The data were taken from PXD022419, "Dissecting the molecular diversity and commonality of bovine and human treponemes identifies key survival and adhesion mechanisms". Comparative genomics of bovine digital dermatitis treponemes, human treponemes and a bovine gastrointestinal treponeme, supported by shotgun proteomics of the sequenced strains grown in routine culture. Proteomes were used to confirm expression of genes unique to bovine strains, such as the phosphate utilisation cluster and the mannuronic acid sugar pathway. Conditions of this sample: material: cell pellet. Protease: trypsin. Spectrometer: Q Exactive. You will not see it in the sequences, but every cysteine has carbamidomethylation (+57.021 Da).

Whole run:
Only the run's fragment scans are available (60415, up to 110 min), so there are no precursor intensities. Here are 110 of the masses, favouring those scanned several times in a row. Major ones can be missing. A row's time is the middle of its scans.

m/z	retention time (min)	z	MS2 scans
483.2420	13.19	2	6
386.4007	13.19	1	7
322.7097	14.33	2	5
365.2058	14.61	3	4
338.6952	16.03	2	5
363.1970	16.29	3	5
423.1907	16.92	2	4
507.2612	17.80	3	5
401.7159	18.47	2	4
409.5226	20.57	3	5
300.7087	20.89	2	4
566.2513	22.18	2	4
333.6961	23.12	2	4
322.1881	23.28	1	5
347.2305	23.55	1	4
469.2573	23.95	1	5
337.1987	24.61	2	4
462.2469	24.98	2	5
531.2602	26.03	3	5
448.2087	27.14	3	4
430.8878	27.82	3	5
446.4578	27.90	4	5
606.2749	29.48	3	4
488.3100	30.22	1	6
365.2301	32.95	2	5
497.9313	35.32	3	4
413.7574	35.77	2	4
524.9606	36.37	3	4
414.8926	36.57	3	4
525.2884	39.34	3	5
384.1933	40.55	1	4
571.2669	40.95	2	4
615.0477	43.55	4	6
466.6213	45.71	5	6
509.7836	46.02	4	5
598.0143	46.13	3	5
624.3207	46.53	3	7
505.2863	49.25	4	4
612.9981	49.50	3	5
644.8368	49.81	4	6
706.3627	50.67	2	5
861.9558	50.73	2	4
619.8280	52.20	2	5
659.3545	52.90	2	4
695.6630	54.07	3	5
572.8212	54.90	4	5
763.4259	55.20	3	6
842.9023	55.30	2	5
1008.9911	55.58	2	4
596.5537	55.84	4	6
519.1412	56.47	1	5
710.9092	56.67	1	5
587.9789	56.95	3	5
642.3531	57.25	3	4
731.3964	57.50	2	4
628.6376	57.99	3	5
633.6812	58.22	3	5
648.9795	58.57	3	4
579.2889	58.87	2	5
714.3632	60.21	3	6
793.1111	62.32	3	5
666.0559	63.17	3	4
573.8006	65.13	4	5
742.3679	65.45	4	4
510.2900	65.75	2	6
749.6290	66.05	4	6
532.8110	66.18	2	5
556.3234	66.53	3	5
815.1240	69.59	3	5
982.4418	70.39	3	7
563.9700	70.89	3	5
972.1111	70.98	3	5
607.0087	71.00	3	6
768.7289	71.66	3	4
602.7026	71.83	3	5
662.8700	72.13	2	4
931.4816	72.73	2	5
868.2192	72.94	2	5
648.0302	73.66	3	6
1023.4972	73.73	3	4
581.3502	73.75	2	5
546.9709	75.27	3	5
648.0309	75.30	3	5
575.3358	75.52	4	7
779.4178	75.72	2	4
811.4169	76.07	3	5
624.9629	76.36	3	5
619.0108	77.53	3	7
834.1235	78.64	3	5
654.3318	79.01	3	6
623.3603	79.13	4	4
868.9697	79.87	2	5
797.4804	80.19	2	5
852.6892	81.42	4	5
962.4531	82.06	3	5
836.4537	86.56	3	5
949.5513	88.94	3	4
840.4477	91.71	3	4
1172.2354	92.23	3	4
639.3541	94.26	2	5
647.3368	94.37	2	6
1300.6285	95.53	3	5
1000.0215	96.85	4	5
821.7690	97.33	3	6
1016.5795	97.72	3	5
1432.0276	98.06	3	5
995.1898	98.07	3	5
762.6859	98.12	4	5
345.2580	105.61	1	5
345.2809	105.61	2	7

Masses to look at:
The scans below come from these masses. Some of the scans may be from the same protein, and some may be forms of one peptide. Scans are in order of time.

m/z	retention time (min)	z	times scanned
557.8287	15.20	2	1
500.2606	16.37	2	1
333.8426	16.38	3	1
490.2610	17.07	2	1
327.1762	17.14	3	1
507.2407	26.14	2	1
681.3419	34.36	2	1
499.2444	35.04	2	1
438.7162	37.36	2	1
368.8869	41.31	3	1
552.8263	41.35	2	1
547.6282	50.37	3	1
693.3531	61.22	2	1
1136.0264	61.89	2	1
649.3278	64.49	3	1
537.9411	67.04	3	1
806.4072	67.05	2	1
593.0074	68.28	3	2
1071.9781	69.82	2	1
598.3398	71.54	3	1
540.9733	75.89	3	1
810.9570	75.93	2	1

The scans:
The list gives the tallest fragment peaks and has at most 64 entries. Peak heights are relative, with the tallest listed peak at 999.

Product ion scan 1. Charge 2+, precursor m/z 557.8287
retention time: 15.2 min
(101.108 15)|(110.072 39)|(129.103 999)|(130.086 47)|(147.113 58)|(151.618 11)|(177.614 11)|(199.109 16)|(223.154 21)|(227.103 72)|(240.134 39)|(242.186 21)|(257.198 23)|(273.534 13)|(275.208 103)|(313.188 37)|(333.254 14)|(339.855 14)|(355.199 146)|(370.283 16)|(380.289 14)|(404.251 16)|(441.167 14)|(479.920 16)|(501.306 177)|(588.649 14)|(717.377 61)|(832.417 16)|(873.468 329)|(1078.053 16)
Ranking:
- LKGVSEPEKK (prob. 0.99)
Assignments:
(101.108 15) imm K|(110.072 39) none|(129.103 999) y_1-H2O|(130.086 47) y_1-NH3|(147.113 58) y_1|(151.618 11) none|(177.614 11) none|(199.109 16) none|(223.154 21) none|(227.103 72) none|(240.134 39) none|(242.186 21) b_2|(257.198 23) y_2-H2O|(273.534 13) none|(275.208 103) y_2|(313.188 37) none|(333.254 14) none|(339.855 14) none|(355.199 146) int(PEK)|(370.283 16) none|(380.289 14) none|(404.251 16) y_3|(441.167 14) none|(479.920 16) none|(501.306 177) y_4|(588.649 14) none|(717.377 61) y_6|(832.417 16) none|(873.468 329) y_8|(1078.053 16) none

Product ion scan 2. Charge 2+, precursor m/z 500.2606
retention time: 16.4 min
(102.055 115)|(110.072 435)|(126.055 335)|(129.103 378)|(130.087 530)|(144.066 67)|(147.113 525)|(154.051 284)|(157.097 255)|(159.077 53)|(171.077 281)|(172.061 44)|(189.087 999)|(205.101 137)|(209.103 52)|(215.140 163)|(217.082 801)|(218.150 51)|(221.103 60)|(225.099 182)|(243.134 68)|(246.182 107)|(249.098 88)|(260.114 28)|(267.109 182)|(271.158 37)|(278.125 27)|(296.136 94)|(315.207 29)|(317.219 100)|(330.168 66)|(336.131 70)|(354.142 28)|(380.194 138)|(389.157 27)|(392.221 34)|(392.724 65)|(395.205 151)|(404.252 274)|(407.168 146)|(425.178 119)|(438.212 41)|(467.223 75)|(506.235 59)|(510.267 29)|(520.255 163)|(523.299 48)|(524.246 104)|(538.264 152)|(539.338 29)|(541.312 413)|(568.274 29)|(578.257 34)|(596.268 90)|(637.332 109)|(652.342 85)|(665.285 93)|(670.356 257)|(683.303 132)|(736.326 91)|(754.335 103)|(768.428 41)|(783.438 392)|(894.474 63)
Ranking:
- SELEHSAVK (prob. 0.99)
Assignments:
(102.055 115) imm E|(110.072 435) imm H|(126.055 335) none|(129.103 378) y_1-H2O|(130.087 530) y_1-NH3|(144.066 67) none|(147.113 525) y_1|(154.051 284) none|(157.097 255) none|(159.077 53) int(SA)|(171.077 281) none|(172.061 44) none|(189.087 999) a_2|(205.101 137) none|(209.103 52) none|(215.140 163) int(EL-CO)|(217.082 801) b_2|(218.150 51) none|(221.103 60) none|(225.099 182) int(HS)|(243.134 68) int(EL)|(246.182 107) y_2|(249.098 88) int(EH-H2O)|(260.114 28) none|(267.109 182) int(EH)|(271.158 37) y_5++|(278.125 27) int(HSA-H2O)|(296.136 94) int(HSA)|(315.207 29) none|(317.219 100) y_3|(330.168 66) b_3|(336.131 70) int(EHS-H2O)|(354.142 28) int(EHS)|(380.194 138) int(LEH)|(389.157 27) none|(392.221 34) y_7++|(392.724 65) none|(395.205 151) int(HSAV)|(404.252 274) y_4|(407.168 146) none|(425.178 119) int(EHSA)|(438.212 41) none|(467.223 75) int(LEHS)|(506.235 59) none|(510.267 29) none|(520.255 163) none|(523.299 48) y_5-H2O|(524.246 104) none|(538.264 152) none|(539.338 29) none|(541.312 413) y_5|(568.274 29) a_5|(578.257 34) b_5-H2O|(596.268 90) b_5|(637.332 109) none|(652.342 85) y_6-H2O|(665.285 93) b_6-H2O|(670.356 257) y_6|(683.303 132) b_6|(736.326 91) b_7-H2O|(754.335 103) b_7|(768.428 41) none|(783.438 392) y_7|(894.474 63) y_8-H2O

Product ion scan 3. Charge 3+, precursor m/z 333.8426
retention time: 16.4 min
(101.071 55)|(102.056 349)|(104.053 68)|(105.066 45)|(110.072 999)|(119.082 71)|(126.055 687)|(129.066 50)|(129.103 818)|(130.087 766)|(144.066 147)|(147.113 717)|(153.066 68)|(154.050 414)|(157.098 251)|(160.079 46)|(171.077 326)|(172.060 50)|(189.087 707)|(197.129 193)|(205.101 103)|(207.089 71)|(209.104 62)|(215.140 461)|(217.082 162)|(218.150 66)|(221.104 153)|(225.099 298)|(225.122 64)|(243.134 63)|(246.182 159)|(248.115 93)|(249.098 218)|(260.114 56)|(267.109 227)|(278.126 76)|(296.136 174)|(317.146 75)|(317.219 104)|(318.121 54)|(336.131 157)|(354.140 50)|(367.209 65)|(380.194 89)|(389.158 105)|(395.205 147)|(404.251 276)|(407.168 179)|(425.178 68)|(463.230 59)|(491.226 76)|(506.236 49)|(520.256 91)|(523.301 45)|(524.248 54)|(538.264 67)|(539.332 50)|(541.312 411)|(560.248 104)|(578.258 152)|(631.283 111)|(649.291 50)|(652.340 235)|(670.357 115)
Same neutral mass as scan 2, in a different charge state and at about the same time. Recurring here: that scan's b_2, y_1, y_2, y_3, y_4, y_5 and y_6.
Ranking:
- SELEHSAVK (prob. 0.99)
Assignments:
(101.071 55) none|(102.056 349) imm E|(104.053 68) none|(105.066 45) none|(110.072 999) imm H|(119.082 71) none|(126.055 687) none|(129.066 50) none|(129.103 818) y_1-H2O|(130.087 766) y_1-NH3|(144.066 147) none|(147.113 717) y_1|(153.066 68) none|(154.050 414) none|(157.098 251) none|(160.079 46) none|(171.077 326) none|(172.060 50) none|(189.087 707) a_2|(197.129 193) none|(205.101 103) none|(207.089 71) none|(209.104 62) none|(215.140 461) none|(217.082 162) b_2|(218.150 66) none|(221.104 153) none|(225.099 298) none|(225.122 64) none|(243.134 63) none|(246.182 159) y_2|(248.115 93) none|(249.098 218) none|(260.114 56) none|(267.109 227) none|(278.126 76) int(HSA-H2O)|(296.136 174) int(HSA)|(317.146 75) none|(317.219 104) y_3|(318.121 54) none|(336.131 157) int(EHS-H2O)|(354.140 50) int(EHS)|(367.209 65) none|(380.194 89) int(LEH)|(389.158 105) none|(395.205 147) int(HSAV)|(404.251 276) y_4|(407.168 179) none|(425.178 68) int(EHSA)|(463.230 59) none|(491.226 76) none|(506.236 49) none|(520.256 91) none|(523.301 45) y_5-H2O|(524.248 54) none|(538.264 67) none|(539.332 50) none|(541.312 411) y_5|(560.248 104) none|(578.258 152) b_5-H2O|(631.283 111) none|(649.291 50) none|(652.340 235) y_6-H2O|(670.357 115) y_6

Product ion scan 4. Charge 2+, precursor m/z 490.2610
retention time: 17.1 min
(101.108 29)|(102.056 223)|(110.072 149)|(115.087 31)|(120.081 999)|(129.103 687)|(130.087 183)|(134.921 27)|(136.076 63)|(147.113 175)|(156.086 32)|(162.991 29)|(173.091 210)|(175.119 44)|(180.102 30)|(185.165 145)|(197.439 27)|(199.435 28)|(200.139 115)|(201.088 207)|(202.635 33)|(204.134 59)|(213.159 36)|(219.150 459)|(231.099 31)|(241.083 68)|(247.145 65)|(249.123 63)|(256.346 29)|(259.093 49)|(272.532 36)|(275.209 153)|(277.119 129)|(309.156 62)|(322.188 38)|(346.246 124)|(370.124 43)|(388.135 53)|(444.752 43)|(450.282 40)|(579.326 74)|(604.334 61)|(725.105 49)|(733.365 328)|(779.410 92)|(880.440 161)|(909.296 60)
Ranking:
- VFEEEAKK (prob. 0.99)
Assignments:
(101.108 29) imm K|(102.056 223) imm E|(110.072 149) none|(115.087 31) none|(120.081 999) imm F|(129.103 687) y_1-H2O|(130.087 183) y_1-NH3|(134.921 27) none|(136.076 63) none|(147.113 175) y_1|(156.086 32) none|(162.991 29) none|(173.091 210) int(EA-CO)|(175.119 44) none|(180.102 30) none|(185.165 145) none|(197.439 27) none|(199.435 28) none|(200.139 115) int(AK)|(201.088 207) int(EA)|(202.635 33) none|(204.134 59) none|(213.159 36) none|(219.150 459) a_2|(231.099 31) int(EE-CO)|(241.083 68) int(EE-H2O)|(247.145 65) b_2|(249.123 63) int(FE-CO)|(256.346 29) none|(259.093 49) int(EE)|(272.532 36) none|(275.209 153) y_2|(277.119 129) int(FE)|(309.156 62) none|(322.188 38) none|(346.246 124) y_3|(370.124 43) int(EEE-H2O)|(388.135 53) int(EEE)|(444.752 43) none|(450.282 40) none|(579.326 74) none|(604.334 61) y_5|(725.105 49) none|(733.365 328) none|(779.410 92) none|(880.440 161) y_7|(909.296 60) none

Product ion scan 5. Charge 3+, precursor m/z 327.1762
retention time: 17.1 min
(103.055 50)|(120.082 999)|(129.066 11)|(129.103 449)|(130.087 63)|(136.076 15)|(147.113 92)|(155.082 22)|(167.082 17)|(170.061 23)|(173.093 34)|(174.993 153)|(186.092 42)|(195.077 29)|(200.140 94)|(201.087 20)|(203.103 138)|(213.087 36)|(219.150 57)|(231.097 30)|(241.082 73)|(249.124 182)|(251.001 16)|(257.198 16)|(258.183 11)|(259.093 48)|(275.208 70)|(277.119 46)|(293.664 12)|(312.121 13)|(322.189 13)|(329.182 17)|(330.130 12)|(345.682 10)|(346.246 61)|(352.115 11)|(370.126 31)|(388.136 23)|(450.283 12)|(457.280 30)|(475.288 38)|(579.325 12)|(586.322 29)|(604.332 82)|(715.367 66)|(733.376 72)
The same neutral mass as scan 4, in a different charge state and at about the same time. The peaks in common include scan 4's y_1, y_2, y_3 and y_5.
Ranking:
- VFEEEAKK (prob. 0.99)
Assignments:
(103.055 50) none|(120.082 999) imm F|(129.066 11) none|(129.103 449) y_1-H2O|(130.087 63) y_1-NH3|(136.076 15) none|(147.113 92) y_1|(155.082 22) none|(167.082 17) none|(170.061 23) none|(173.093 34) int(EA-CO)|(174.993 153) none|(186.092 42) none|(195.077 29) none|(200.140 94) int(AK)|(201.087 20) int(EA)|(203.103 138) none|(213.087 36) none|(219.150 57) a_2|(231.097 30) int(EE-CO)|(241.082 73) int(EE-H2O)|(249.124 182) int(FE-CO)|(251.001 16) none|(257.198 16) y_2-H2O|(258.183 11) y_2-NH3|(259.093 48) int(EE)|(275.208 70) y_2|(277.119 46) int(FE)|(293.664 12) y_5-H2O++|(312.121 13) int(EEA-H2O)|(322.189 13) none|(329.182 17) int(EAK)|(330.130 12) int(EEA)|(345.682 10) none|(346.246 61) y_3|(352.115 11) none|(370.126 31) int(EEE-H2O)|(388.136 23) int(EEE)|(450.283 12) none|(457.280 30) y_4-H2O|(475.288 38) y_4|(579.325 12) none|(586.322 29) y_5-H2O|(604.332 82) y_5|(715.367 66) y_6-H2O|(733.376 72) y_6

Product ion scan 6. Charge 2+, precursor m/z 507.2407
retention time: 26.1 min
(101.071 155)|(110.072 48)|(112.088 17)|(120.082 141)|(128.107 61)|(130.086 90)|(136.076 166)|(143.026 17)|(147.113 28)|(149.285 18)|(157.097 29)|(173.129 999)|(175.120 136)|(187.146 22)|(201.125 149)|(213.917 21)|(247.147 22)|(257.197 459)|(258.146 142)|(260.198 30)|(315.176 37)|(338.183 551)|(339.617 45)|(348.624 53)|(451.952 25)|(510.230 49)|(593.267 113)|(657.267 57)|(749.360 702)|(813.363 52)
Ranking:
- TVGVM(+15.99)GDYR (prob. 0.99)
Assignments:
(101.071 155) none|(110.072 48) none|(112.088 17) imm R-NH3|(120.082 141) none|(128.107 61) none|(130.086 90) none|(136.076 166) imm Y|(143.026 17) none|(147.113 28) none|(149.285 18) none|(157.097 29) int(VG)|(173.129 999) a_2|(175.120 136) y_1|(187.146 22) none|(201.125 149) b_2|(213.917 21) none|(247.147 22) none|(257.197 459) none|(258.146 142) b_3|(260.198 30) none|(315.176 37) none|(338.183 551) y_2|(339.617 45) none|(348.624 53) none|(451.952 25) none|(510.230 49) y_4|(593.267 113) y_5-CH4SO|(657.267 57) y_5|(749.360 702) y_7-CH4SO|(813.363 52) y_7

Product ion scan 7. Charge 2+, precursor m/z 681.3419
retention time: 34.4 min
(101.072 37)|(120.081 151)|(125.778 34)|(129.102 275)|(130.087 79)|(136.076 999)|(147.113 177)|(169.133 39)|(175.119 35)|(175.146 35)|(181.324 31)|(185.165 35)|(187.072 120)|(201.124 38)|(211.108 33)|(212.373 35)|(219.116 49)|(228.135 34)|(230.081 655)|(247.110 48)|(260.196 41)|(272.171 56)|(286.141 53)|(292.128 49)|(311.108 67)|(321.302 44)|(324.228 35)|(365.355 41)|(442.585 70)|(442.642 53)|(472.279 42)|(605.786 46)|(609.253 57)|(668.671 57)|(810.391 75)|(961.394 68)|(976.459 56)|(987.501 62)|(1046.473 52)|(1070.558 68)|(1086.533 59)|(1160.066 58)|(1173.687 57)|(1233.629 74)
Ranking: no reliable match

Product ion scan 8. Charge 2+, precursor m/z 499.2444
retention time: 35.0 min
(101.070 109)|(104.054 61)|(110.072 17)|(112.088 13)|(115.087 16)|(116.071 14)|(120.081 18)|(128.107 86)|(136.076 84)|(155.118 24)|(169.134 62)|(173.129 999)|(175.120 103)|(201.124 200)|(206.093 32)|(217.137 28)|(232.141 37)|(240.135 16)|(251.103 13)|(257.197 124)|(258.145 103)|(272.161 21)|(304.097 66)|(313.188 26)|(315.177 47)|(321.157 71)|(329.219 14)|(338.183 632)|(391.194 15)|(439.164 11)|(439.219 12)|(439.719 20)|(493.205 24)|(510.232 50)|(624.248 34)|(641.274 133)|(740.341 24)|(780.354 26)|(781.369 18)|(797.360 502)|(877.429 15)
Against scan 6, the neutral mass is about 15.99 Da lighter. Shared peaks include that scan's b_2, b_3, y_1, y_2 and y_4. Shifted by that mass: scan 6's y_5 to 641.274, y_7 to 797.360.
Ranking:
- TVGVMGDYR (prob. 0.99)
Assignments:
(101.070 109) none|(104.054 61) imm M|(110.072 17) none|(112.088 13) imm R-NH3|(115.087 16) none|(116.071 14) none|(120.081 18) none|(128.107 86) none|(136.076 84) imm Y|(155.118 24) none|(169.134 62) none|(173.129 999) a_2|(175.120 103) y_1|(201.124 200) b_2|(206.093 32) none|(217.137 28) none|(232.141 37) none|(240.135 16) b_3-H2O|(251.103 13) none|(257.197 124) none|(258.145 103) b_3|(272.161 21) none|(304.097 66) int(MGD)|(313.188 26) none|(315.177 47) none|(321.157 71) y_2-NH3|(329.219 14) none|(338.183 632) y_2|(391.194 15) none|(439.164 11) none|(439.219 12) none|(439.719 20) y_8-H2O++|(493.205 24) y_4-NH3|(510.232 50) y_4|(624.248 34) y_5-NH3|(641.274 133) y_5|(740.341 24) y_6|(780.354 26) none|(781.369 18) none|(797.360 502) y_7|(877.429 15) none

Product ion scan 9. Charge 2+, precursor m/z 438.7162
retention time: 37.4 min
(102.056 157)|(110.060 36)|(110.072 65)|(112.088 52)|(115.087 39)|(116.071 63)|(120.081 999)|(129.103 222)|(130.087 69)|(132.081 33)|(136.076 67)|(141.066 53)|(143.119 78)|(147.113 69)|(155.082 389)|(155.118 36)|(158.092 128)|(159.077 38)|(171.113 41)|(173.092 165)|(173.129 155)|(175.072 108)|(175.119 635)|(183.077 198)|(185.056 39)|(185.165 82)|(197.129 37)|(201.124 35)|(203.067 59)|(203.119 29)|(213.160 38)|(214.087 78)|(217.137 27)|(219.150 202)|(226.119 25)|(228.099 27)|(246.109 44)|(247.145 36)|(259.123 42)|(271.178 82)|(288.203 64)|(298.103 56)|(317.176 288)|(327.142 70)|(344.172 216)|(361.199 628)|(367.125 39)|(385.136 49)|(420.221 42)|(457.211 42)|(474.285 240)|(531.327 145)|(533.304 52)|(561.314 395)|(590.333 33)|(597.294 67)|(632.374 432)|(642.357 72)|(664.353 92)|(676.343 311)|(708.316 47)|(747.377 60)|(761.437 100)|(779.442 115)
Ranking:
- EADSIWR (prob. 0.99)
Assignments:
(102.056 157) a_1|(110.060 36) none|(110.072 65) none|(112.088 52) imm R-NH3|(115.087 39) none|(116.071 63) none|(120.081 999) none|(129.103 222) none|(130.087 69) none|(132.081 33) none|(136.076 67) none|(141.066 53) none|(143.119 78) none|(147.113 69) none|(155.082 389) none|(155.118 36) none|(158.092 128) y_1-NH3|(159.077 38) none|(171.113 41) none|(173.092 165) a_2|(173.129 155) none|(175.072 108) none|(175.119 635) y_1|(183.077 198) b_2-H2O|(185.056 39) none|(185.165 82) none|(197.129 37) none|(201.124 35) none|(203.067 59) none|(203.119 29) none|(213.160 38) none|(214.087 78) none|(217.137 27) none|(219.150 202) none|(226.119 25) none|(228.099 27) none|(246.109 44) none|(247.145 36) none|(259.123 42) none|(271.178 82) none|(288.203 64) none|(298.103 56) b_3-H2O|(317.176 288) none|(327.142 70) none|(344.172 216) y_2-NH3|(361.199 628) y_2|(367.125 39) none|(385.136 49) b_4-H2O|(420.221 42) none|(457.211 42) none|(474.285 240) y_3|(531.327 145) none|(533.304 52) none|(561.314 395) y_4|(590.333 33) none|(597.294 67) none|(632.374 432) none|(642.357 72) none|(664.353 92) none|(676.343 311) y_5|(708.316 47) none|(747.377 60) y_6|(761.437 100) none|(779.442 115) none

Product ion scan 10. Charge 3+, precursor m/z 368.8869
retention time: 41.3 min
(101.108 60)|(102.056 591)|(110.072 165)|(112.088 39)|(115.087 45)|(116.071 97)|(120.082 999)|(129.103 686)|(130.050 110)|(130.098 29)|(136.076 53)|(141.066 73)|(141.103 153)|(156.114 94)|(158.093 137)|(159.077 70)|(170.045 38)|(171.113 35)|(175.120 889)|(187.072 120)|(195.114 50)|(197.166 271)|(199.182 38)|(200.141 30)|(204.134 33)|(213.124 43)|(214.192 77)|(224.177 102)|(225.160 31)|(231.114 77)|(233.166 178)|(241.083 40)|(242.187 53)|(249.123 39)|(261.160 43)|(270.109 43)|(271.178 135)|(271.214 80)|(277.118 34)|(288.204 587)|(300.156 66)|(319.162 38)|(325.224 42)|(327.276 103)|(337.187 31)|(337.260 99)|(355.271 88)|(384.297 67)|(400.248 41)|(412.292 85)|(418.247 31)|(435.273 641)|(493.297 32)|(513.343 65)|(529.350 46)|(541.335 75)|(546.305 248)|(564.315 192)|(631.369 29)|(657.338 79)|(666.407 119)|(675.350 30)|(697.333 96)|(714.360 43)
Ranking:
- KIIGEEFIR (prob. 0.99)
Assignments:
(101.108 60) a_1|(102.056 591) imm E|(110.072 165) none|(112.088 39) imm R-NH3|(115.087 45) none|(116.071 97) none|(120.082 999) imm F|(129.103 686) none|(130.050 110) none|(130.098 29) none|(136.076 53) none|(141.066 73) none|(141.103 153) none|(156.114 94) none|(158.093 137) y_1-NH3|(159.077 70) int(GE-CO)|(170.045 38) none|(171.113 35) int(IG)|(175.120 889) y_1|(187.072 120) int(GE)|(195.114 50) none|(197.166 271) none|(199.182 38) none|(200.141 30) none|(204.134 33) none|(213.124 43) none|(214.192 77) a_2|(224.177 102) b_2-H2O|(225.160 31) b_2-NH3|(231.114 77) none|(233.166 178) int(FI-CO)|(241.083 40) none|(242.187 53) b_2|(249.123 39) int(EF-CO)|(261.160 43) int(FI)|(270.109 43) none|(271.178 135) y_2-NH3|(271.214 80) none|(277.118 34) int(EF)|(288.204 587) y_2|(300.156 66) int(IGE)|(319.162 38) none|(325.224 42) none|(327.276 103) a_3|(337.187 31) none|(337.260 99) b_3-H2O|(355.271 88) b_3|(384.297 67) a_4|(400.248 41) none|(412.292 85) b_4|(418.247 31) y_3-NH3|(435.273 641) y_3|(493.297 32) none|(513.343 65) a_5|(529.350 46) none|(541.335 75) b_5|(546.305 248) y_4-H2O|(564.315 192) y_4|(631.369 29) none|(657.338 79) none|(666.407 119) none|(675.350 30) y_5-H2O|(697.333 96) none|(714.360 43) none

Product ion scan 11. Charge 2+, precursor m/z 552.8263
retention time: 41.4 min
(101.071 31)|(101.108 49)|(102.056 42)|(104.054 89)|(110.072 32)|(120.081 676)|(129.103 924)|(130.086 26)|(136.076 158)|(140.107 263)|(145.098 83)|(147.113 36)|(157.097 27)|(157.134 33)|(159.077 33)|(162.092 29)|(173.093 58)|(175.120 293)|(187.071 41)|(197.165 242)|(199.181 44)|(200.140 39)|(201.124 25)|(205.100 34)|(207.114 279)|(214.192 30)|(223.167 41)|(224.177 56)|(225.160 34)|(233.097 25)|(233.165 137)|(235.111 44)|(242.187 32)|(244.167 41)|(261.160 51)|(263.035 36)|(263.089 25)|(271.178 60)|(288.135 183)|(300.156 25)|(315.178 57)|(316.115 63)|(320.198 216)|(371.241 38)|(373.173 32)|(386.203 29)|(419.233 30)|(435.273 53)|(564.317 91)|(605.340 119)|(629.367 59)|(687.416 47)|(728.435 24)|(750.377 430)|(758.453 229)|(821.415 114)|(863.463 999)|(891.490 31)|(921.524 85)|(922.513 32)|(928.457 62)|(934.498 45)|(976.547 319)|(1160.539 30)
Same neutral mass as scan 10, in a different charge state and at about the same time. Recurring here: scan 10's b_2, y_1, y_3 and y_4.
Ranking:
- KIIGEEFIR (prob. 0.99)
Assignments:
(101.071 31) none|(101.108 49) a_1|(102.056 42) imm E|(104.054 89) none|(110.072 32) none|(120.081 676) imm F|(129.103 924) none|(130.086 26) none|(136.076 158) none|(140.107 263) none|(145.098 83) none|(147.113 36) none|(157.097 27) none|(157.134 33) none|(159.077 33) int(GE-CO)|(162.092 29) none|(173.093 58) none|(175.120 293) y_1|(187.071 41) int(GE)|(197.165 242) none|(199.181 44) none|(200.140 39) none|(201.124 25) none|(205.100 34) none|(207.114 279) none|(214.192 30) a_2|(223.167 41) none|(224.177 56) b_2-H2O|(225.160 34) b_2-NH3|(233.097 25) none|(233.165 137) int(FI-CO)|(235.111 44) none|(242.187 32) b_2|(244.167 41) none|(261.160 51) int(FI)|(263.035 36) none|(263.089 25) none|(271.178 60) y_2-NH3|(288.135 183) none|(300.156 25) int(IGE)|(315.178 57) none|(316.115 63) int(GEE)|(320.198 216) none|(371.241 38) none|(373.173 32) none|(386.203 29) none|(419.233 30) none|(435.273 53) y_3|(564.317 91) y_4|(605.340 119) none|(629.367 59) none|(687.416 47) none|(728.435 24) none|(750.377 430) y_6|(758.453 229) none|(821.415 114) none|(863.463 999) y_7|(891.490 31) none|(921.524 85) none|(922.513 32) none|(928.457 62) none|(934.498 45) none|(976.547 319) y_8|(1160.539 30) none

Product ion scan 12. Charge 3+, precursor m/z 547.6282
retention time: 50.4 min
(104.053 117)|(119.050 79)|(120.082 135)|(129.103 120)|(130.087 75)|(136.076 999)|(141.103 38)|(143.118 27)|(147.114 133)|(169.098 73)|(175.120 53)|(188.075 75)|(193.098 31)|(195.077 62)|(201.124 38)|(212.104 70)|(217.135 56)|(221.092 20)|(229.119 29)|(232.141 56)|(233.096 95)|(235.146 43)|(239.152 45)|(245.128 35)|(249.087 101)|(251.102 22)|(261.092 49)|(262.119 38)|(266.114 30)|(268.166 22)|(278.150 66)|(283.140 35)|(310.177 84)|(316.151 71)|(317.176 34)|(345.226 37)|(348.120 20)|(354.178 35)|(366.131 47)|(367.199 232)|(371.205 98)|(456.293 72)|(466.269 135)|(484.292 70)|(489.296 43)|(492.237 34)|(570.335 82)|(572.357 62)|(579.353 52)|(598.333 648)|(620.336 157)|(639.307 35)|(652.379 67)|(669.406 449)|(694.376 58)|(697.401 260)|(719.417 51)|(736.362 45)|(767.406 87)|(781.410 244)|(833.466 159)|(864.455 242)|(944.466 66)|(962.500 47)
Ranking:
- VRDLNVYSDIVGYK (prob. 0.99)
Assignments:
(104.053 117) none|(119.050 79) none|(120.082 135) none|(129.103 120) y_1-H2O|(130.087 75) y_1-NH3|(136.076 999) imm Y|(141.103 38) none|(143.118 27) none|(147.114 133) y_1|(169.098 73) none|(175.120 53) none|(188.075 75) none|(193.098 31) int(GY-CO)|(195.077 62) none|(201.124 38) int(DL-CO)|(212.104 70) none|(217.135 56) none|(221.092 20) int(GY)|(229.119 29) int(DL)|(232.141 56) none|(233.096 95) none|(235.146 43) none|(239.152 45) b_2-NH3|(245.128 35) none|(249.087 101) none|(251.102 22) int(YS)|(261.092 49) none|(262.119 38) none|(266.114 30) none|(268.166 22) none|(278.150 66) none|(283.140 35) none|(310.177 84) y_2|(316.151 71) int(SDI)|(317.176 34) none|(345.226 37) none|(348.120 20) int(YSD-H2O)|(354.178 35) b_3-NH3|(366.131 47) int(YSD)|(367.199 232) y_3|(371.205 98) b_3|(456.293 72) a_4|(466.269 135) y_4|(484.292 70) b_4|(489.296 43) none|(492.237 34) none|(570.335 82) a_5|(572.357 62) none|(579.353 52) y_5|(598.333 648) b_5|(620.336 157) none|(639.307 35) none|(652.379 67) none|(669.406 449) a_6|(694.376 58) y_6|(697.401 260) b_6|(719.417 51) none|(736.362 45) none|(767.406 87) none|(781.410 244) y_7|(833.466 159) none|(864.455 242) none|(944.466 66) y_8|(962.500 47) none
Probable co-eluting peptide: NPAVYNDPFMWRK/3 at m/z 546.60, with b_2 (212.104), b_3 (283.140), y_3 (489.296), y_4 (620.336), y_5 (767.406), y_6 (864.455)

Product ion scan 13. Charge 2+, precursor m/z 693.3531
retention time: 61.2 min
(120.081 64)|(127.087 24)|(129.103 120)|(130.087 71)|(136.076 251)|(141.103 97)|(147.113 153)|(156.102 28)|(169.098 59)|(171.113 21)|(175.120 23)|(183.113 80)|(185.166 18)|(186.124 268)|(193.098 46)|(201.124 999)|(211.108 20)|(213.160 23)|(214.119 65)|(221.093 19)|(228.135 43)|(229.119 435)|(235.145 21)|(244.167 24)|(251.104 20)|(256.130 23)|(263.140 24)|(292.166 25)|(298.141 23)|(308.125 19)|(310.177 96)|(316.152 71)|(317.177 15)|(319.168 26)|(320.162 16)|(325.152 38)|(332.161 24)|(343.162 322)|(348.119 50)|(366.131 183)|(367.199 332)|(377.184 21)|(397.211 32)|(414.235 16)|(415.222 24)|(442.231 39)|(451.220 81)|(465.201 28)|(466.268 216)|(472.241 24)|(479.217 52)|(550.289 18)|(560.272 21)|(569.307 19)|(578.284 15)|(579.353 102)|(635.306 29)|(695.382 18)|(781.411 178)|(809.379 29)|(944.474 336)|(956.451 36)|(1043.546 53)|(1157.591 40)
Against scan 12, the neutral mass is about 255.17 Da lighter. The peaks in common include that scan's y_1, y_2, y_3, y_4, y_5, y_7 and y_8. Moved by the same mass: that scan's b_4 to 229.119 (b_2 here), b_5 to 343.162 (b_3 here), b_6 to 442.231 (b_4 here).
Ranking:
- DLNVYSDIVGYK (prob. 0.99)
Assignments:
(120.081 64) none|(127.087 24) none|(129.103 120) y_1-H2O|(130.087 71) y_1-NH3|(136.076 251) imm Y|(141.103 97) none|(147.113 153) y_1|(156.102 28) none|(169.098 59) none|(171.113 21) none|(175.120 23) none|(183.113 80) none|(185.166 18) int(IV-CO)|(186.124 268) int(NV-CO)|(193.098 46) int(GY-CO)|(201.124 999) a_2|(211.108 20) b_2-H2O|(213.160 23) int(IV)|(214.119 65) int(NV)|(221.093 19) int(GY)|(228.135 43) int(LN)|(229.119 435) b_2|(235.145 21) int(VY-CO)|(244.167 24) none|(251.104 20) int(YS)|(256.130 23) none|(263.140 24) int(VY)|(292.166 25) y_2-H2O|(298.141 23) int(SDI-H2O)|(308.125 19) none|(310.177 96) y_2|(316.152 71) int(SDI)|(317.177 15) none|(319.168 26) none|(320.162 16) int(VGY)|(325.152 38) b_3-H2O|(332.161 24) none|(343.162 322) b_3|(348.119 50) int(YSD-H2O)|(366.131 183) int(YSD)|(367.199 332) y_3|(377.184 21) int(NVY)|(397.211 32) none|(414.235 16) a_4|(415.222 24) int(SDIV)|(442.231 39) b_4|(451.220 81) none|(465.201 28) int(VYSD)|(466.268 216) y_4|(472.241 24) none|(479.217 52) int(YSDI)|(550.289 18) none|(560.272 21) none|(569.307 19) none|(578.284 15) none|(579.353 102) y_5|(635.306 29) none|(695.382 18) none|(781.411 178) y_7|(809.379 29) none|(944.474 336) y_8|(956.451 36) none|(1043.546 53) y_9|(1157.591 40) y_10

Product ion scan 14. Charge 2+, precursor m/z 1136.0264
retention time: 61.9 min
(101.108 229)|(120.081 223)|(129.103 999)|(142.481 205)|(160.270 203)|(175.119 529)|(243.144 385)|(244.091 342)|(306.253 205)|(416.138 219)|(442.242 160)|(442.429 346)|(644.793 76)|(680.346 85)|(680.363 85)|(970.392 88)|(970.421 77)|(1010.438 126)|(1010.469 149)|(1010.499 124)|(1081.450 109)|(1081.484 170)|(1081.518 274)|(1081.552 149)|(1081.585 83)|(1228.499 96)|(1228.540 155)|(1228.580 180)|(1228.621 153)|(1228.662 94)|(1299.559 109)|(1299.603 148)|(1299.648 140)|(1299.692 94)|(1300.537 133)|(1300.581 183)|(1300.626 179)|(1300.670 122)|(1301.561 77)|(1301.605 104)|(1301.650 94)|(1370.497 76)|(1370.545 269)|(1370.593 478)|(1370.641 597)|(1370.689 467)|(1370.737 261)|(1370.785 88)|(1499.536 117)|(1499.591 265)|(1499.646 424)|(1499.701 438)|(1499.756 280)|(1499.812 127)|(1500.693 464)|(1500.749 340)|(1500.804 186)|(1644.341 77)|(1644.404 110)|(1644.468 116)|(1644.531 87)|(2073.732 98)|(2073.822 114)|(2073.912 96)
Ranking:
- KNEGDEVEAAFANSEMNFIR (prob. 0.90)
Assignments:
(101.108 229) a_1|(120.081 223) imm F|(129.103 999) none|(142.481 205) none|(160.270 203) none|(175.119 529) y_1|(243.144 385) b_2|(244.091 342) none|(306.253 205) none|(416.138 219) none|(442.242 160) none|(442.429 346) none|(644.793 76) none|(680.346 85) none|(680.363 85) y_5|(970.392 88) none|(970.421 77) none|(1010.438 126) none|(1010.469 149) y_8|(1010.499 124) none|(1081.450 109) none|(1081.484 170) none|(1081.518 274) y_9|(1081.552 149) none|(1081.585 83) none|(1228.499 96) none|(1228.540 155) none|(1228.580 180) y_10|(1228.621 153) none|(1228.662 94) none|(1299.559 109) none|(1299.603 148) y_11|(1299.648 140) none|(1299.692 94) none|(1300.537 133) none|(1300.581 183) none|(1300.626 179) none|(1300.670 122) none|(1301.561 77) none|(1301.605 104) none|(1301.650 94) none|(1370.497 76) none|(1370.545 269) none|(1370.593 478) none|(1370.641 597) y_12|(1370.689 467) none|(1370.737 261) none|(1370.785 88) none|(1499.536 117) none|(1499.591 265) none|(1499.646 424) none|(1499.701 438) y_13|(1499.756 280) none|(1499.812 127) none|(1500.693 464) y_13 isotope|(1500.749 340) none|(1500.804 186) none|(1644.341 77) none|(1644.404 110) none|(1644.468 116) none|(1644.531 87) none|(2073.732 98) none|(2073.822 114) none|(2073.912 96) none

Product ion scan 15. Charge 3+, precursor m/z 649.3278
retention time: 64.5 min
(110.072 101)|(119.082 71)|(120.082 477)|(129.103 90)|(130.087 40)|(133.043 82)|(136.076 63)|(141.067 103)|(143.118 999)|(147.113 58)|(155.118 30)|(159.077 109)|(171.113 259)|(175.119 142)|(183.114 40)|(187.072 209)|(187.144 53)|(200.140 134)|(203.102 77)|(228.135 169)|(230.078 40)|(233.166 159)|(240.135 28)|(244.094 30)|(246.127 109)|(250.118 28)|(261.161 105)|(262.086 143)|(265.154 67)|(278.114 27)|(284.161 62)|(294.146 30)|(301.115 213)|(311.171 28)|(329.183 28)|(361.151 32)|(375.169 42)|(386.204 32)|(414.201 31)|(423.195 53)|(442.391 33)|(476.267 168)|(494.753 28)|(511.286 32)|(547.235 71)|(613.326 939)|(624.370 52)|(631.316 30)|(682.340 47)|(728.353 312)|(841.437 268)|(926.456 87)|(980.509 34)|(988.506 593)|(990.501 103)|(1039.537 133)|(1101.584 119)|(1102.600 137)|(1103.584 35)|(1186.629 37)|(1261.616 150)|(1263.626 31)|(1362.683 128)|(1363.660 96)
Ranking:
- AVGENLTCIFIDHGLMR (prob. 0.99)
Assignments:
(110.072 101) imm H|(119.082 71) none|(120.082 477) imm F|(129.103 90) none|(130.087 40) none|(133.043 82) imm C(cam)|(136.076 63) none|(141.067 103) none|(143.118 999) a_2|(147.113 58) none|(155.118 30) none|(159.077 109) int(GE-CO)|(171.113 259) b_2|(175.119 142) y_1|(183.114 40) none|(187.072 209) int(GE)|(187.144 53) none|(200.140 134) a_3|(203.102 77) none|(228.135 169) b_3|(230.078 40) none|(233.166 159) int(IF-CO)|(240.135 28) none|(244.094 30) int(EN)|(246.127 109) none|(250.118 28) none|(261.161 105) int(IF)|(262.086 143) int(TC)|(265.154 67) none|(278.114 27) none|(284.161 62) none|(294.146 30) none|(301.115 213) int(GEN)|(311.171 28) int(NLT-H2O)|(329.183 28) int(NLT)|(361.151 32) none|(375.169 42) int(LTC)|(386.204 32) none|(414.201 31) int(GENL)|(423.195 53) none|(442.391 33) none|(476.267 168) y_4|(494.753 28) y_8++|(511.286 32) none|(547.235 71) none|(613.326 939) y_5|(624.370 52) none|(631.316 30) y_10++|(682.340 47) none|(728.353 312) y_6|(841.437 268) y_7|(926.456 87) none|(980.509 34) none|(988.506 593) y_8|(990.501 103) none|(1039.537 133) none|(1101.584 119) y_9|(1102.600 137) none|(1103.584 35) none|(1186.629 37) none|(1261.616 150) y_10|(1263.626 31) none|(1362.683 128) none|(1363.660 96) none

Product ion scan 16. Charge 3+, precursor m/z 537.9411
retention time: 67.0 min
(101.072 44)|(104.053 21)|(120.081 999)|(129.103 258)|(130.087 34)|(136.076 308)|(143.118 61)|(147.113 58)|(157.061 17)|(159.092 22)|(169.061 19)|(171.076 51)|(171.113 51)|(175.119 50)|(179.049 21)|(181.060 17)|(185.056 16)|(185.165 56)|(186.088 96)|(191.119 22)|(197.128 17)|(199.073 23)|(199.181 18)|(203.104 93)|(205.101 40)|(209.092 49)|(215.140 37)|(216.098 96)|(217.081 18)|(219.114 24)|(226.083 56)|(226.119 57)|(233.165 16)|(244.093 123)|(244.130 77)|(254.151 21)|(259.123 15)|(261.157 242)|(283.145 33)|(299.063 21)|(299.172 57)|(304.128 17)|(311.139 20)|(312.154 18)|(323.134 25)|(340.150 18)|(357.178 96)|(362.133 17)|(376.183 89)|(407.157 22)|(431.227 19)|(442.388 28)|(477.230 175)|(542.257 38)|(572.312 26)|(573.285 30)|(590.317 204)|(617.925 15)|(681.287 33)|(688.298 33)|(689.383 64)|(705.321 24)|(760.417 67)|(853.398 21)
Ranking:
- NELGQYFAVLTDNK (prob. 0.99)
Assignments:
(101.072 44) imm Q|(104.053 21) none|(120.081 999) imm F|(129.103 258) y_1-H2O|(130.087 34) y_1-NH3|(136.076 308) imm Y|(143.118 61) int(LG-CO)|(147.113 58) y_1|(157.061 17) none|(159.092 22) none|(169.061 19) none|(171.076 51) none|(171.113 51) int(LG)|(175.119 50) none|(179.049 21) none|(181.060 17) none|(185.056 16) none|(185.165 56) none|(186.088 96) int(GQ)|(191.119 22) int(FA-CO)|(197.128 17) int(LT-H2O)|(199.073 23) int(TD-H2O)|(199.181 18) none|(203.104 93) none|(205.101 40) none|(209.092 49) none|(215.140 37) int(LT)|(216.098 96) a_2|(217.081 18) int(TD)|(219.114 24) int(FA)|(226.083 56) b_2-H2O|(226.119 57) none|(233.165 16) none|(244.093 123) b_2|(244.130 77) y_2-NH3|(254.151 21) none|(259.123 15) none|(261.157 242) y_2|(283.145 33) int(YF-CO)|(299.063 21) none|(299.172 57) int(LGQ)|(304.128 17) none|(311.139 20) int(YF)|(312.154 18) none|(323.134 25) none|(340.150 18) b_3-NH3|(357.178 96) b_3|(362.133 17) none|(376.183 89) y_3|(407.157 22) none|(431.227 19) none|(442.388 28) none|(477.230 175) y_4|(542.257 38) b_5|(572.312 26) none|(573.285 30) y_5-NH3|(590.317 204) y_5|(617.925 15) none|(681.287 33) none|(688.298 33) b_6-NH3|(689.383 64) y_6|(705.321 24) b_6|(760.417 67) y_7|(853.398 21) none

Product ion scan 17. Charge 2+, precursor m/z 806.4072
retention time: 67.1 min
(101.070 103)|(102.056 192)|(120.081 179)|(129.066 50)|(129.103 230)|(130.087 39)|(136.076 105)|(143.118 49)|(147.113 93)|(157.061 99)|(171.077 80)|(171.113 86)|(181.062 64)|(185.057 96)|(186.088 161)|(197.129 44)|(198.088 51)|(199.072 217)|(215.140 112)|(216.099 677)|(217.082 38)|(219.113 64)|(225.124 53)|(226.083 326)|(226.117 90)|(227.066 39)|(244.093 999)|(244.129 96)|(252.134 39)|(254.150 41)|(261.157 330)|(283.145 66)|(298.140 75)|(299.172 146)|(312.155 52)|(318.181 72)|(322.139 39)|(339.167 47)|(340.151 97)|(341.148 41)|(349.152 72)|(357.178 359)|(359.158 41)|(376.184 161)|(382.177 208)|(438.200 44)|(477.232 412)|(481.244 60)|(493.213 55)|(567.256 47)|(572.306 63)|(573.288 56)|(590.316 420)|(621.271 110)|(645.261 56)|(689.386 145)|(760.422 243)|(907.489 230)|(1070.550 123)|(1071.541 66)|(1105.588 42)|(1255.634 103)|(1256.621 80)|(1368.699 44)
The same neutral mass as scan 16, at another charge and at about the same time. The peaks in common include that scan's b_3, y_1, y_2, y_3, y_4, y_5, y_6 and y_7.
Ranking:
- NELGQYFAVLTDNK (prob. 0.99)
Assignments:
(101.070 103) imm Q|(102.056 192) imm E|(120.081 179) imm F|(129.066 50) none|(129.103 230) y_1-H2O|(130.087 39) y_1-NH3|(136.076 105) imm Y|(143.118 49) int(LG-CO)|(147.113 93) y_1|(157.061 99) none|(171.077 80) none|(171.113 86) int(LG)|(181.062 64) none|(185.057 96) none|(186.088 161) int(GQ)|(197.129 44) int(LT-H2O)|(198.088 51) none|(199.072 217) int(TD-H2O)|(215.140 112) int(LT)|(216.099 677) a_2|(217.082 38) int(TD)|(219.113 64) int(FA)|(225.124 53) none|(226.083 326) b_2-H2O|(226.117 90) none|(227.066 39) b_2-NH3|(244.093 999) b_2|(244.129 96) y_2-NH3|(252.134 39) none|(254.150 41) none|(261.157 330) y_2|(283.145 66) none|(298.140 75) none|(299.172 146) int(LGQ)|(312.155 52) none|(318.181 72) int(FAV)|(322.139 39) none|(339.167 47) b_3-H2O|(340.151 97) b_3-NH3|(341.148 41) none|(349.152 72) int(GQY)|(357.178 359) b_3|(359.158 41) y_3-NH3|(376.184 161) y_3|(382.177 208) int(YFA)|(438.200 44) none|(477.232 412) y_4|(481.244 60) int(YFAV)|(493.213 55) none|(567.256 47) none|(572.306 63) y_5-H2O|(573.288 56) y_5-NH3|(590.316 420) y_5|(621.271 110) none|(645.261 56) none|(689.386 145) y_6|(760.422 243) y_7|(907.489 230) y_8|(1070.550 123) y_9|(1071.541 66) none|(1105.588 42) none|(1255.634 103) y_11|(1256.621 80) none|(1368.699 44) none

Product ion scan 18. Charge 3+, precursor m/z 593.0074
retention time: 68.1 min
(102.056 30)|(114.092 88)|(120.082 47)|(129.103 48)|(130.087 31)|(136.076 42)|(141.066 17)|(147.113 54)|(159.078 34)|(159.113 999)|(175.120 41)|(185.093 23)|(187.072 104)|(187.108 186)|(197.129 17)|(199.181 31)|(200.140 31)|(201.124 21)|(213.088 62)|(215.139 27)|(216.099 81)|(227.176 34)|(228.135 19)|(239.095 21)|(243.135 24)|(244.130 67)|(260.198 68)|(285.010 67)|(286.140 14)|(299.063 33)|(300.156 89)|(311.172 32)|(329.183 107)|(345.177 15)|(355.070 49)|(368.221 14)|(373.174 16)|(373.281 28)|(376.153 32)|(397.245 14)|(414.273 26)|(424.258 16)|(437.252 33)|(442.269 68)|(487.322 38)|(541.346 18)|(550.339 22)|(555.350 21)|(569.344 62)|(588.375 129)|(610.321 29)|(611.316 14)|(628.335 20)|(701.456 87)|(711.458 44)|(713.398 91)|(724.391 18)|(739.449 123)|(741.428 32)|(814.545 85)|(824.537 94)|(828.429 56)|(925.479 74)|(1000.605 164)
Ranking:
- RLGLELGLPDYLVYR (prob. 0.90)
Assignments:
(102.056 30) imm E|(114.092 88) none|(120.082 47) none|(129.103 48) none|(130.087 31) none|(136.076 42) imm Y|(141.066 17) none|(147.113 54) none|(159.078 34) none|(159.113 999) none|(175.120 41) y_1|(185.093 23) none|(187.072 104) none|(187.108 186) none|(197.129 17) none|(199.181 31) none|(200.140 31) none|(201.124 21) none|(213.088 62) none|(215.139 27) none|(216.099 81) none|(227.176 34) none|(228.135 19) none|(239.095 21) none|(243.135 24) none|(244.130 67) none|(260.198 68) none|(285.010 67) none|(286.140 14) none|(299.063 33) none|(300.156 89) none|(311.172 32) none|(329.183 107) none|(345.177 15) none|(355.070 49) none|(368.221 14) none|(373.174 16) none|(373.281 28) none|(376.153 32) none|(397.245 14) none|(414.273 26) none|(424.258 16) none|(437.252 33) y_3|(442.269 68) none|(487.322 38) none|(541.346 18) a_5|(550.339 22) y_4|(555.350 21) none|(569.344 62) b_5|(588.375 129) none|(610.321 29) none|(611.316 14) none|(628.335 20) none|(701.456 87) none|(711.458 44) a_7|(713.398 91) y_5|(724.391 18) none|(739.449 123) b_7|(741.428 32) none|(814.545 85) none|(824.537 94) none|(828.429 56) y_6|(925.479 74) y_7|(1000.605 164) none
Probable co-eluting peptide: SVGELLTNILK/2 at m/z 593.86, with y_1 (147.113), b_2 (187.108), b_3 (244.130), y_2 (260.198), b_4 (373.174), y_3 (373.281), y_5 (588.375), y_6 (701.456), y_7 (814.545), y_9 (1000.605)

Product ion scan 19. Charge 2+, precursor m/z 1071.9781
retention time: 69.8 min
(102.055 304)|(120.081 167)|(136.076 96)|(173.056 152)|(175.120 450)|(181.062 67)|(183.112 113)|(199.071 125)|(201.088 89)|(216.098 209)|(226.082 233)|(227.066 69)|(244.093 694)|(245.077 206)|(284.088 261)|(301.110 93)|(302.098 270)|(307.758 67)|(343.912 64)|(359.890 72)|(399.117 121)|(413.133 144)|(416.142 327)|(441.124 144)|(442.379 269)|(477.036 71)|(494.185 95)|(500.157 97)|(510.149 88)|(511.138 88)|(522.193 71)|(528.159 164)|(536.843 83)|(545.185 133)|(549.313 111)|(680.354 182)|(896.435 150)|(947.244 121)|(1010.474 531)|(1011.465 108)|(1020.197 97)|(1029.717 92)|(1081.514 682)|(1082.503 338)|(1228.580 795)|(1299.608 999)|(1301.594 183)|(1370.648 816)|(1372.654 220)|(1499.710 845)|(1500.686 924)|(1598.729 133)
Relative to scan 14, the neutral mass is about 128.10 Da lighter. Recurring here: that scan's y_1, y_5, y_8, y_9, y_10, y_11, y_12 and y_13.
Ranking:
- NEGDEVEAAFANSEMNFIR (prob. 0.99)
Assignments:
(102.055 304) imm E|(120.081 167) imm F|(136.076 96) none|(173.056 152) int(GD)|(175.120 450) y_1|(181.062 67) none|(183.112 113) none|(199.071 125) none|(201.088 89) int(EA)|(216.098 209) a_2|(226.082 233) b_2-H2O|(227.066 69) b_2-NH3|(244.093 694) b_2|(245.077 206) int(DE)|(284.088 261) b_3-NH3|(301.110 93) b_3|(302.098 270) int(EGD)|(307.758 67) none|(343.912 64) none|(359.890 72) none|(399.117 121) b_4-NH3|(413.133 144) none|(416.142 327) b_4|(441.124 144) none|(442.379 269) none|(477.036 71) none|(494.185 95) none|(500.157 97) none|(510.149 88) none|(511.138 88) none|(522.193 71) none|(528.159 164) b_5-NH3|(536.843 83) none|(545.185 133) b_5|(549.313 111) y_4|(680.354 182) y_5|(896.435 150) y_7|(947.244 121) none|(1010.474 531) y_8|(1011.465 108) none|(1020.197 97) none|(1029.717 92) none|(1081.514 682) y_9|(1082.503 338) none|(1228.580 795) y_10|(1299.608 999) y_11|(1301.594 183) none|(1370.648 816) y_12|(1372.654 220) none|(1499.710 845) y_13|(1500.686 924) none|(1598.729 133) none

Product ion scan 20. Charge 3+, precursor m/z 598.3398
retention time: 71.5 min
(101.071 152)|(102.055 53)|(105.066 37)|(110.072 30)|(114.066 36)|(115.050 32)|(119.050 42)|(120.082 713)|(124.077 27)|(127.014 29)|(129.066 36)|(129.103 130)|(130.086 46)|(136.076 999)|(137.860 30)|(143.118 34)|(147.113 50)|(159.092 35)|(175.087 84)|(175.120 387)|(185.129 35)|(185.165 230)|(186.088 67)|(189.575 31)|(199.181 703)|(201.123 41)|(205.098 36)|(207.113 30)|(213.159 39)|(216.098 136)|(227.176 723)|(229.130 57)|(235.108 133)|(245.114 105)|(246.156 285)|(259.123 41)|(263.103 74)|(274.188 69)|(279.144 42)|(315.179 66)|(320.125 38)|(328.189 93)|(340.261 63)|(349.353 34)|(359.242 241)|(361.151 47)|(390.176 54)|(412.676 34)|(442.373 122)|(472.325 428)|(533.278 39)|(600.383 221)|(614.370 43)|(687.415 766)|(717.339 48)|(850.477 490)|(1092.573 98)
Ranking:
- ILIVDFGGQYSQLIAR (prob. 0.99)
Assignments:
(101.071 152) imm Q|(102.055 53) none|(105.066 37) none|(110.072 30) none|(114.066 36) none|(115.050 32) int(GG)|(119.050 42) none|(120.082 713) imm F|(124.077 27) none|(127.014 29) none|(129.066 36) none|(129.103 130) none|(130.086 46) none|(136.076 999) imm Y|(137.860 30) none|(143.118 34) none|(147.113 50) none|(159.092 35) none|(175.087 84) none|(175.120 387) y_1|(185.129 35) int(IA)|(185.165 230) int(IV-CO)|(186.088 67) int(GQ)|(189.575 31) none|(199.181 703) a_2|(201.123 41) none|(205.098 36) int(FG)|(207.113 30) none|(213.159 39) int(IV)|(216.098 136) int(SQ)|(227.176 723) b_2|(229.130 57) y_2-NH3|(235.108 133) int(DF-CO)|(245.114 105) none|(246.156 285) y_2|(259.123 41) none|(263.103 74) int(DF)|(274.188 69) none|(279.144 42) none|(315.179 66) none|(320.125 38) int(DFG)|(328.189 93) int(IVD)|(340.261 63) b_3|(349.353 34) none|(359.242 241) y_3|(361.151 47) none|(390.176 54) int(FGGQ)|(412.676 34) none|(442.373 122) none|(472.325 428) y_4|(533.278 39) none|(600.383 221) y_5|(614.370 43) none|(687.415 766) y_6|(717.339 48) none|(850.477 490) y_7|(1092.573 98) y_10

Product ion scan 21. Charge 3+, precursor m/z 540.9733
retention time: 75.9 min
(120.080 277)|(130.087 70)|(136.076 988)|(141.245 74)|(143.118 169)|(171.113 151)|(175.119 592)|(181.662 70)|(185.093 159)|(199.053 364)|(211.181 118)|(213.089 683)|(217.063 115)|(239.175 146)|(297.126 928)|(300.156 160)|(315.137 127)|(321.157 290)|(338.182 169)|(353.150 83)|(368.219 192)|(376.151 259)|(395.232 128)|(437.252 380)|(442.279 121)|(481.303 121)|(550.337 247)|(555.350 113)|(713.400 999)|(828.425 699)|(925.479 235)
Against scan 18, the neutral mass is about 156.10 Da lighter. Recurring here: that scan's y_1, y_3, y_4, y_5, y_6 and y_7.
Ranking:
- LGLELGLPDYLVYR (prob. 0.99)
Assignments:
(120.080 277) none|(130.087 70) none|(136.076 988) imm Y|(141.245 74) none|(143.118 169) a_2|(171.113 151) b_2|(175.119 592) y_1|(181.662 70) none|(185.093 159) int(PD-CO)|(199.053 364) none|(211.181 118) none|(213.089 683) int(PD)|(217.063 115) none|(239.175 146) none|(297.126 928) none|(300.156 160) int(GLE)|(315.137 127) none|(321.157 290) y_2-NH3|(338.182 169) y_2|(353.150 83) none|(368.219 192) none|(376.151 259) int(PDY)|(395.232 128) b_4-H2O|(437.252 380) y_3|(442.279 121) none|(481.303 121) none|(550.337 247) y_4|(555.350 113) none|(713.400 999) y_5|(828.425 699) y_6|(925.479 235) y_7

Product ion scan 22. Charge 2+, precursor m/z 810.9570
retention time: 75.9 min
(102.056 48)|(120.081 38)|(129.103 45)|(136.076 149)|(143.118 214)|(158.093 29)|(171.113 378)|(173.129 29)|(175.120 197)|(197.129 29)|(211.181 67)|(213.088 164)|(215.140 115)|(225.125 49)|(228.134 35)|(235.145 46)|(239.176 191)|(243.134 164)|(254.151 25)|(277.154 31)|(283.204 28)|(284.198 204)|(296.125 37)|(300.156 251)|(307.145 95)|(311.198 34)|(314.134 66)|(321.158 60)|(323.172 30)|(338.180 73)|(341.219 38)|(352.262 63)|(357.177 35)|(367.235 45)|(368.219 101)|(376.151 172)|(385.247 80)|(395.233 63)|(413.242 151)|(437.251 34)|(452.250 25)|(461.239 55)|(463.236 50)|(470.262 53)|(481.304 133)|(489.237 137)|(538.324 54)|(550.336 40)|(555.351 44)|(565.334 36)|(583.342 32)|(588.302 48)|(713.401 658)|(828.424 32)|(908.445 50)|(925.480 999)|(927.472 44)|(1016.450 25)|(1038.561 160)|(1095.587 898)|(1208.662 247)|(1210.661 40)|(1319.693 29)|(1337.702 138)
Same neutral mass as scan 21, in a different charge state and at about the same time. The peaks in common include that scan's b_2, y_1, y_2, y_3, y_4, y_5, y_6 and y_7.
Ranking:
- LGLELGLPDYLVYR (prob. 0.99)
Assignments:
(102.056 48) imm E|(120.081 38) none|(129.103 45) none|(136.076 149) imm Y|(143.118 214) a_2|(158.093 29) y_1-NH3|(171.113 378) b_2|(173.129 29) none|(175.120 197) y_1|(197.129 29) none|(211.181 67) none|(213.088 164) int(PD)|(215.140 115) int(LE-CO)|(225.125 49) int(LE-H2O)|(228.134 35) none|(235.145 46) none|(239.176 191) none|(243.134 164) int(LE)|(254.151 25) none|(277.154 31) int(YL)|(283.204 28) none|(284.198 204) b_3|(296.125 37) none|(300.156 251) int(GLE)|(307.145 95) none|(311.198 34) none|(314.134 66) none|(321.158 60) y_2-NH3|(323.172 30) none|(338.180 73) y_2|(341.219 38) none|(352.262 63) none|(357.177 35) none|(367.235 45) none|(368.219 101) none|(376.151 172) int(PDY)|(385.247 80) a_4|(395.233 63) b_4-H2O|(413.242 151) b_4|(437.251 34) y_3|(452.250 25) none|(461.239 55) none|(463.236 50) y_7++|(470.262 53) none|(481.304 133) none|(489.237 137) int(LPDY)|(538.324 54) none|(550.336 40) y_4|(555.351 44) a_6|(565.334 36) b_6-H2O|(583.342 32) b_6|(588.302 48) int(PDYLV)|(713.401 658) y_5|(828.424 32) y_6|(908.445 50) y_7-NH3|(925.480 999) y_7|(927.472 44) none|(1016.450 25) none|(1038.561 160) y_8|(1095.587 898) y_9|(1208.662 247) y_10|(1210.661 40) none|(1319.693 29) y_11-H2O|(1337.702 138) y_11

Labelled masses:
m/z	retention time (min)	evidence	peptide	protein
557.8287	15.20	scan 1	LKGVSEPEKK	guaA
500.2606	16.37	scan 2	SELEHSAVK	guaA
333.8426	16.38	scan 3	SELEHSAVK	guaA
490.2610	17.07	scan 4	VFEEEAKK	guaA
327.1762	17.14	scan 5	VFEEEAKK	guaA
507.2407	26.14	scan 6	TVGVM(+15.99)GDYR	guaA
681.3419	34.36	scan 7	no label	-
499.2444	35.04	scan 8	TVGVMGDYR	guaA
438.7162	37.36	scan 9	EADSIWR	guaA
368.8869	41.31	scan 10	KIIGEEFIR	guaA
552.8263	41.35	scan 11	KIIGEEFIR	guaA
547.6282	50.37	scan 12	VRDLNVYSDIVGYK	guaA
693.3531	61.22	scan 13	DLNVYSDIVGYK	guaA
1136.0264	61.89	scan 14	KNEGDEVEAAFANSEMNFIR	guaA
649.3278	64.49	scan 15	AVGENLTCIFIDHGLMR	guaA
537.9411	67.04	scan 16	NELGQYFAVLTDNK	guaA
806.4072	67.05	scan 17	NELGQYFAVLTDNK	guaA
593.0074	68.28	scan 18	RLGLELGLPDYLVYR	guaA
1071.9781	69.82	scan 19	NEGDEVEAAFANSEMNFIR	guaA
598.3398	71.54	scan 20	ILIVDFGGQYSQLIAR	guaA
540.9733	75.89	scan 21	LGLELGLPDYLVYR	guaA
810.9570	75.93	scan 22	LGLELGLPDYLVYR	guaA

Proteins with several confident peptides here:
- Scans 1, 2, 3, 4, 5, 6, 8, 9, 10, 11, 12, 13, 14, 15, 16, 17, 18, 19, 20, 21 and 22: 15 peptides of GMP synthase [glutamine-hydrolyzing] (guaA, A0AAE6M8Q4, Treponema phagedenis). These scans cover residues 7-22, 24-37, 239-275, 286-295, 297-313, 372-386 and 412-450 of its 511 residues.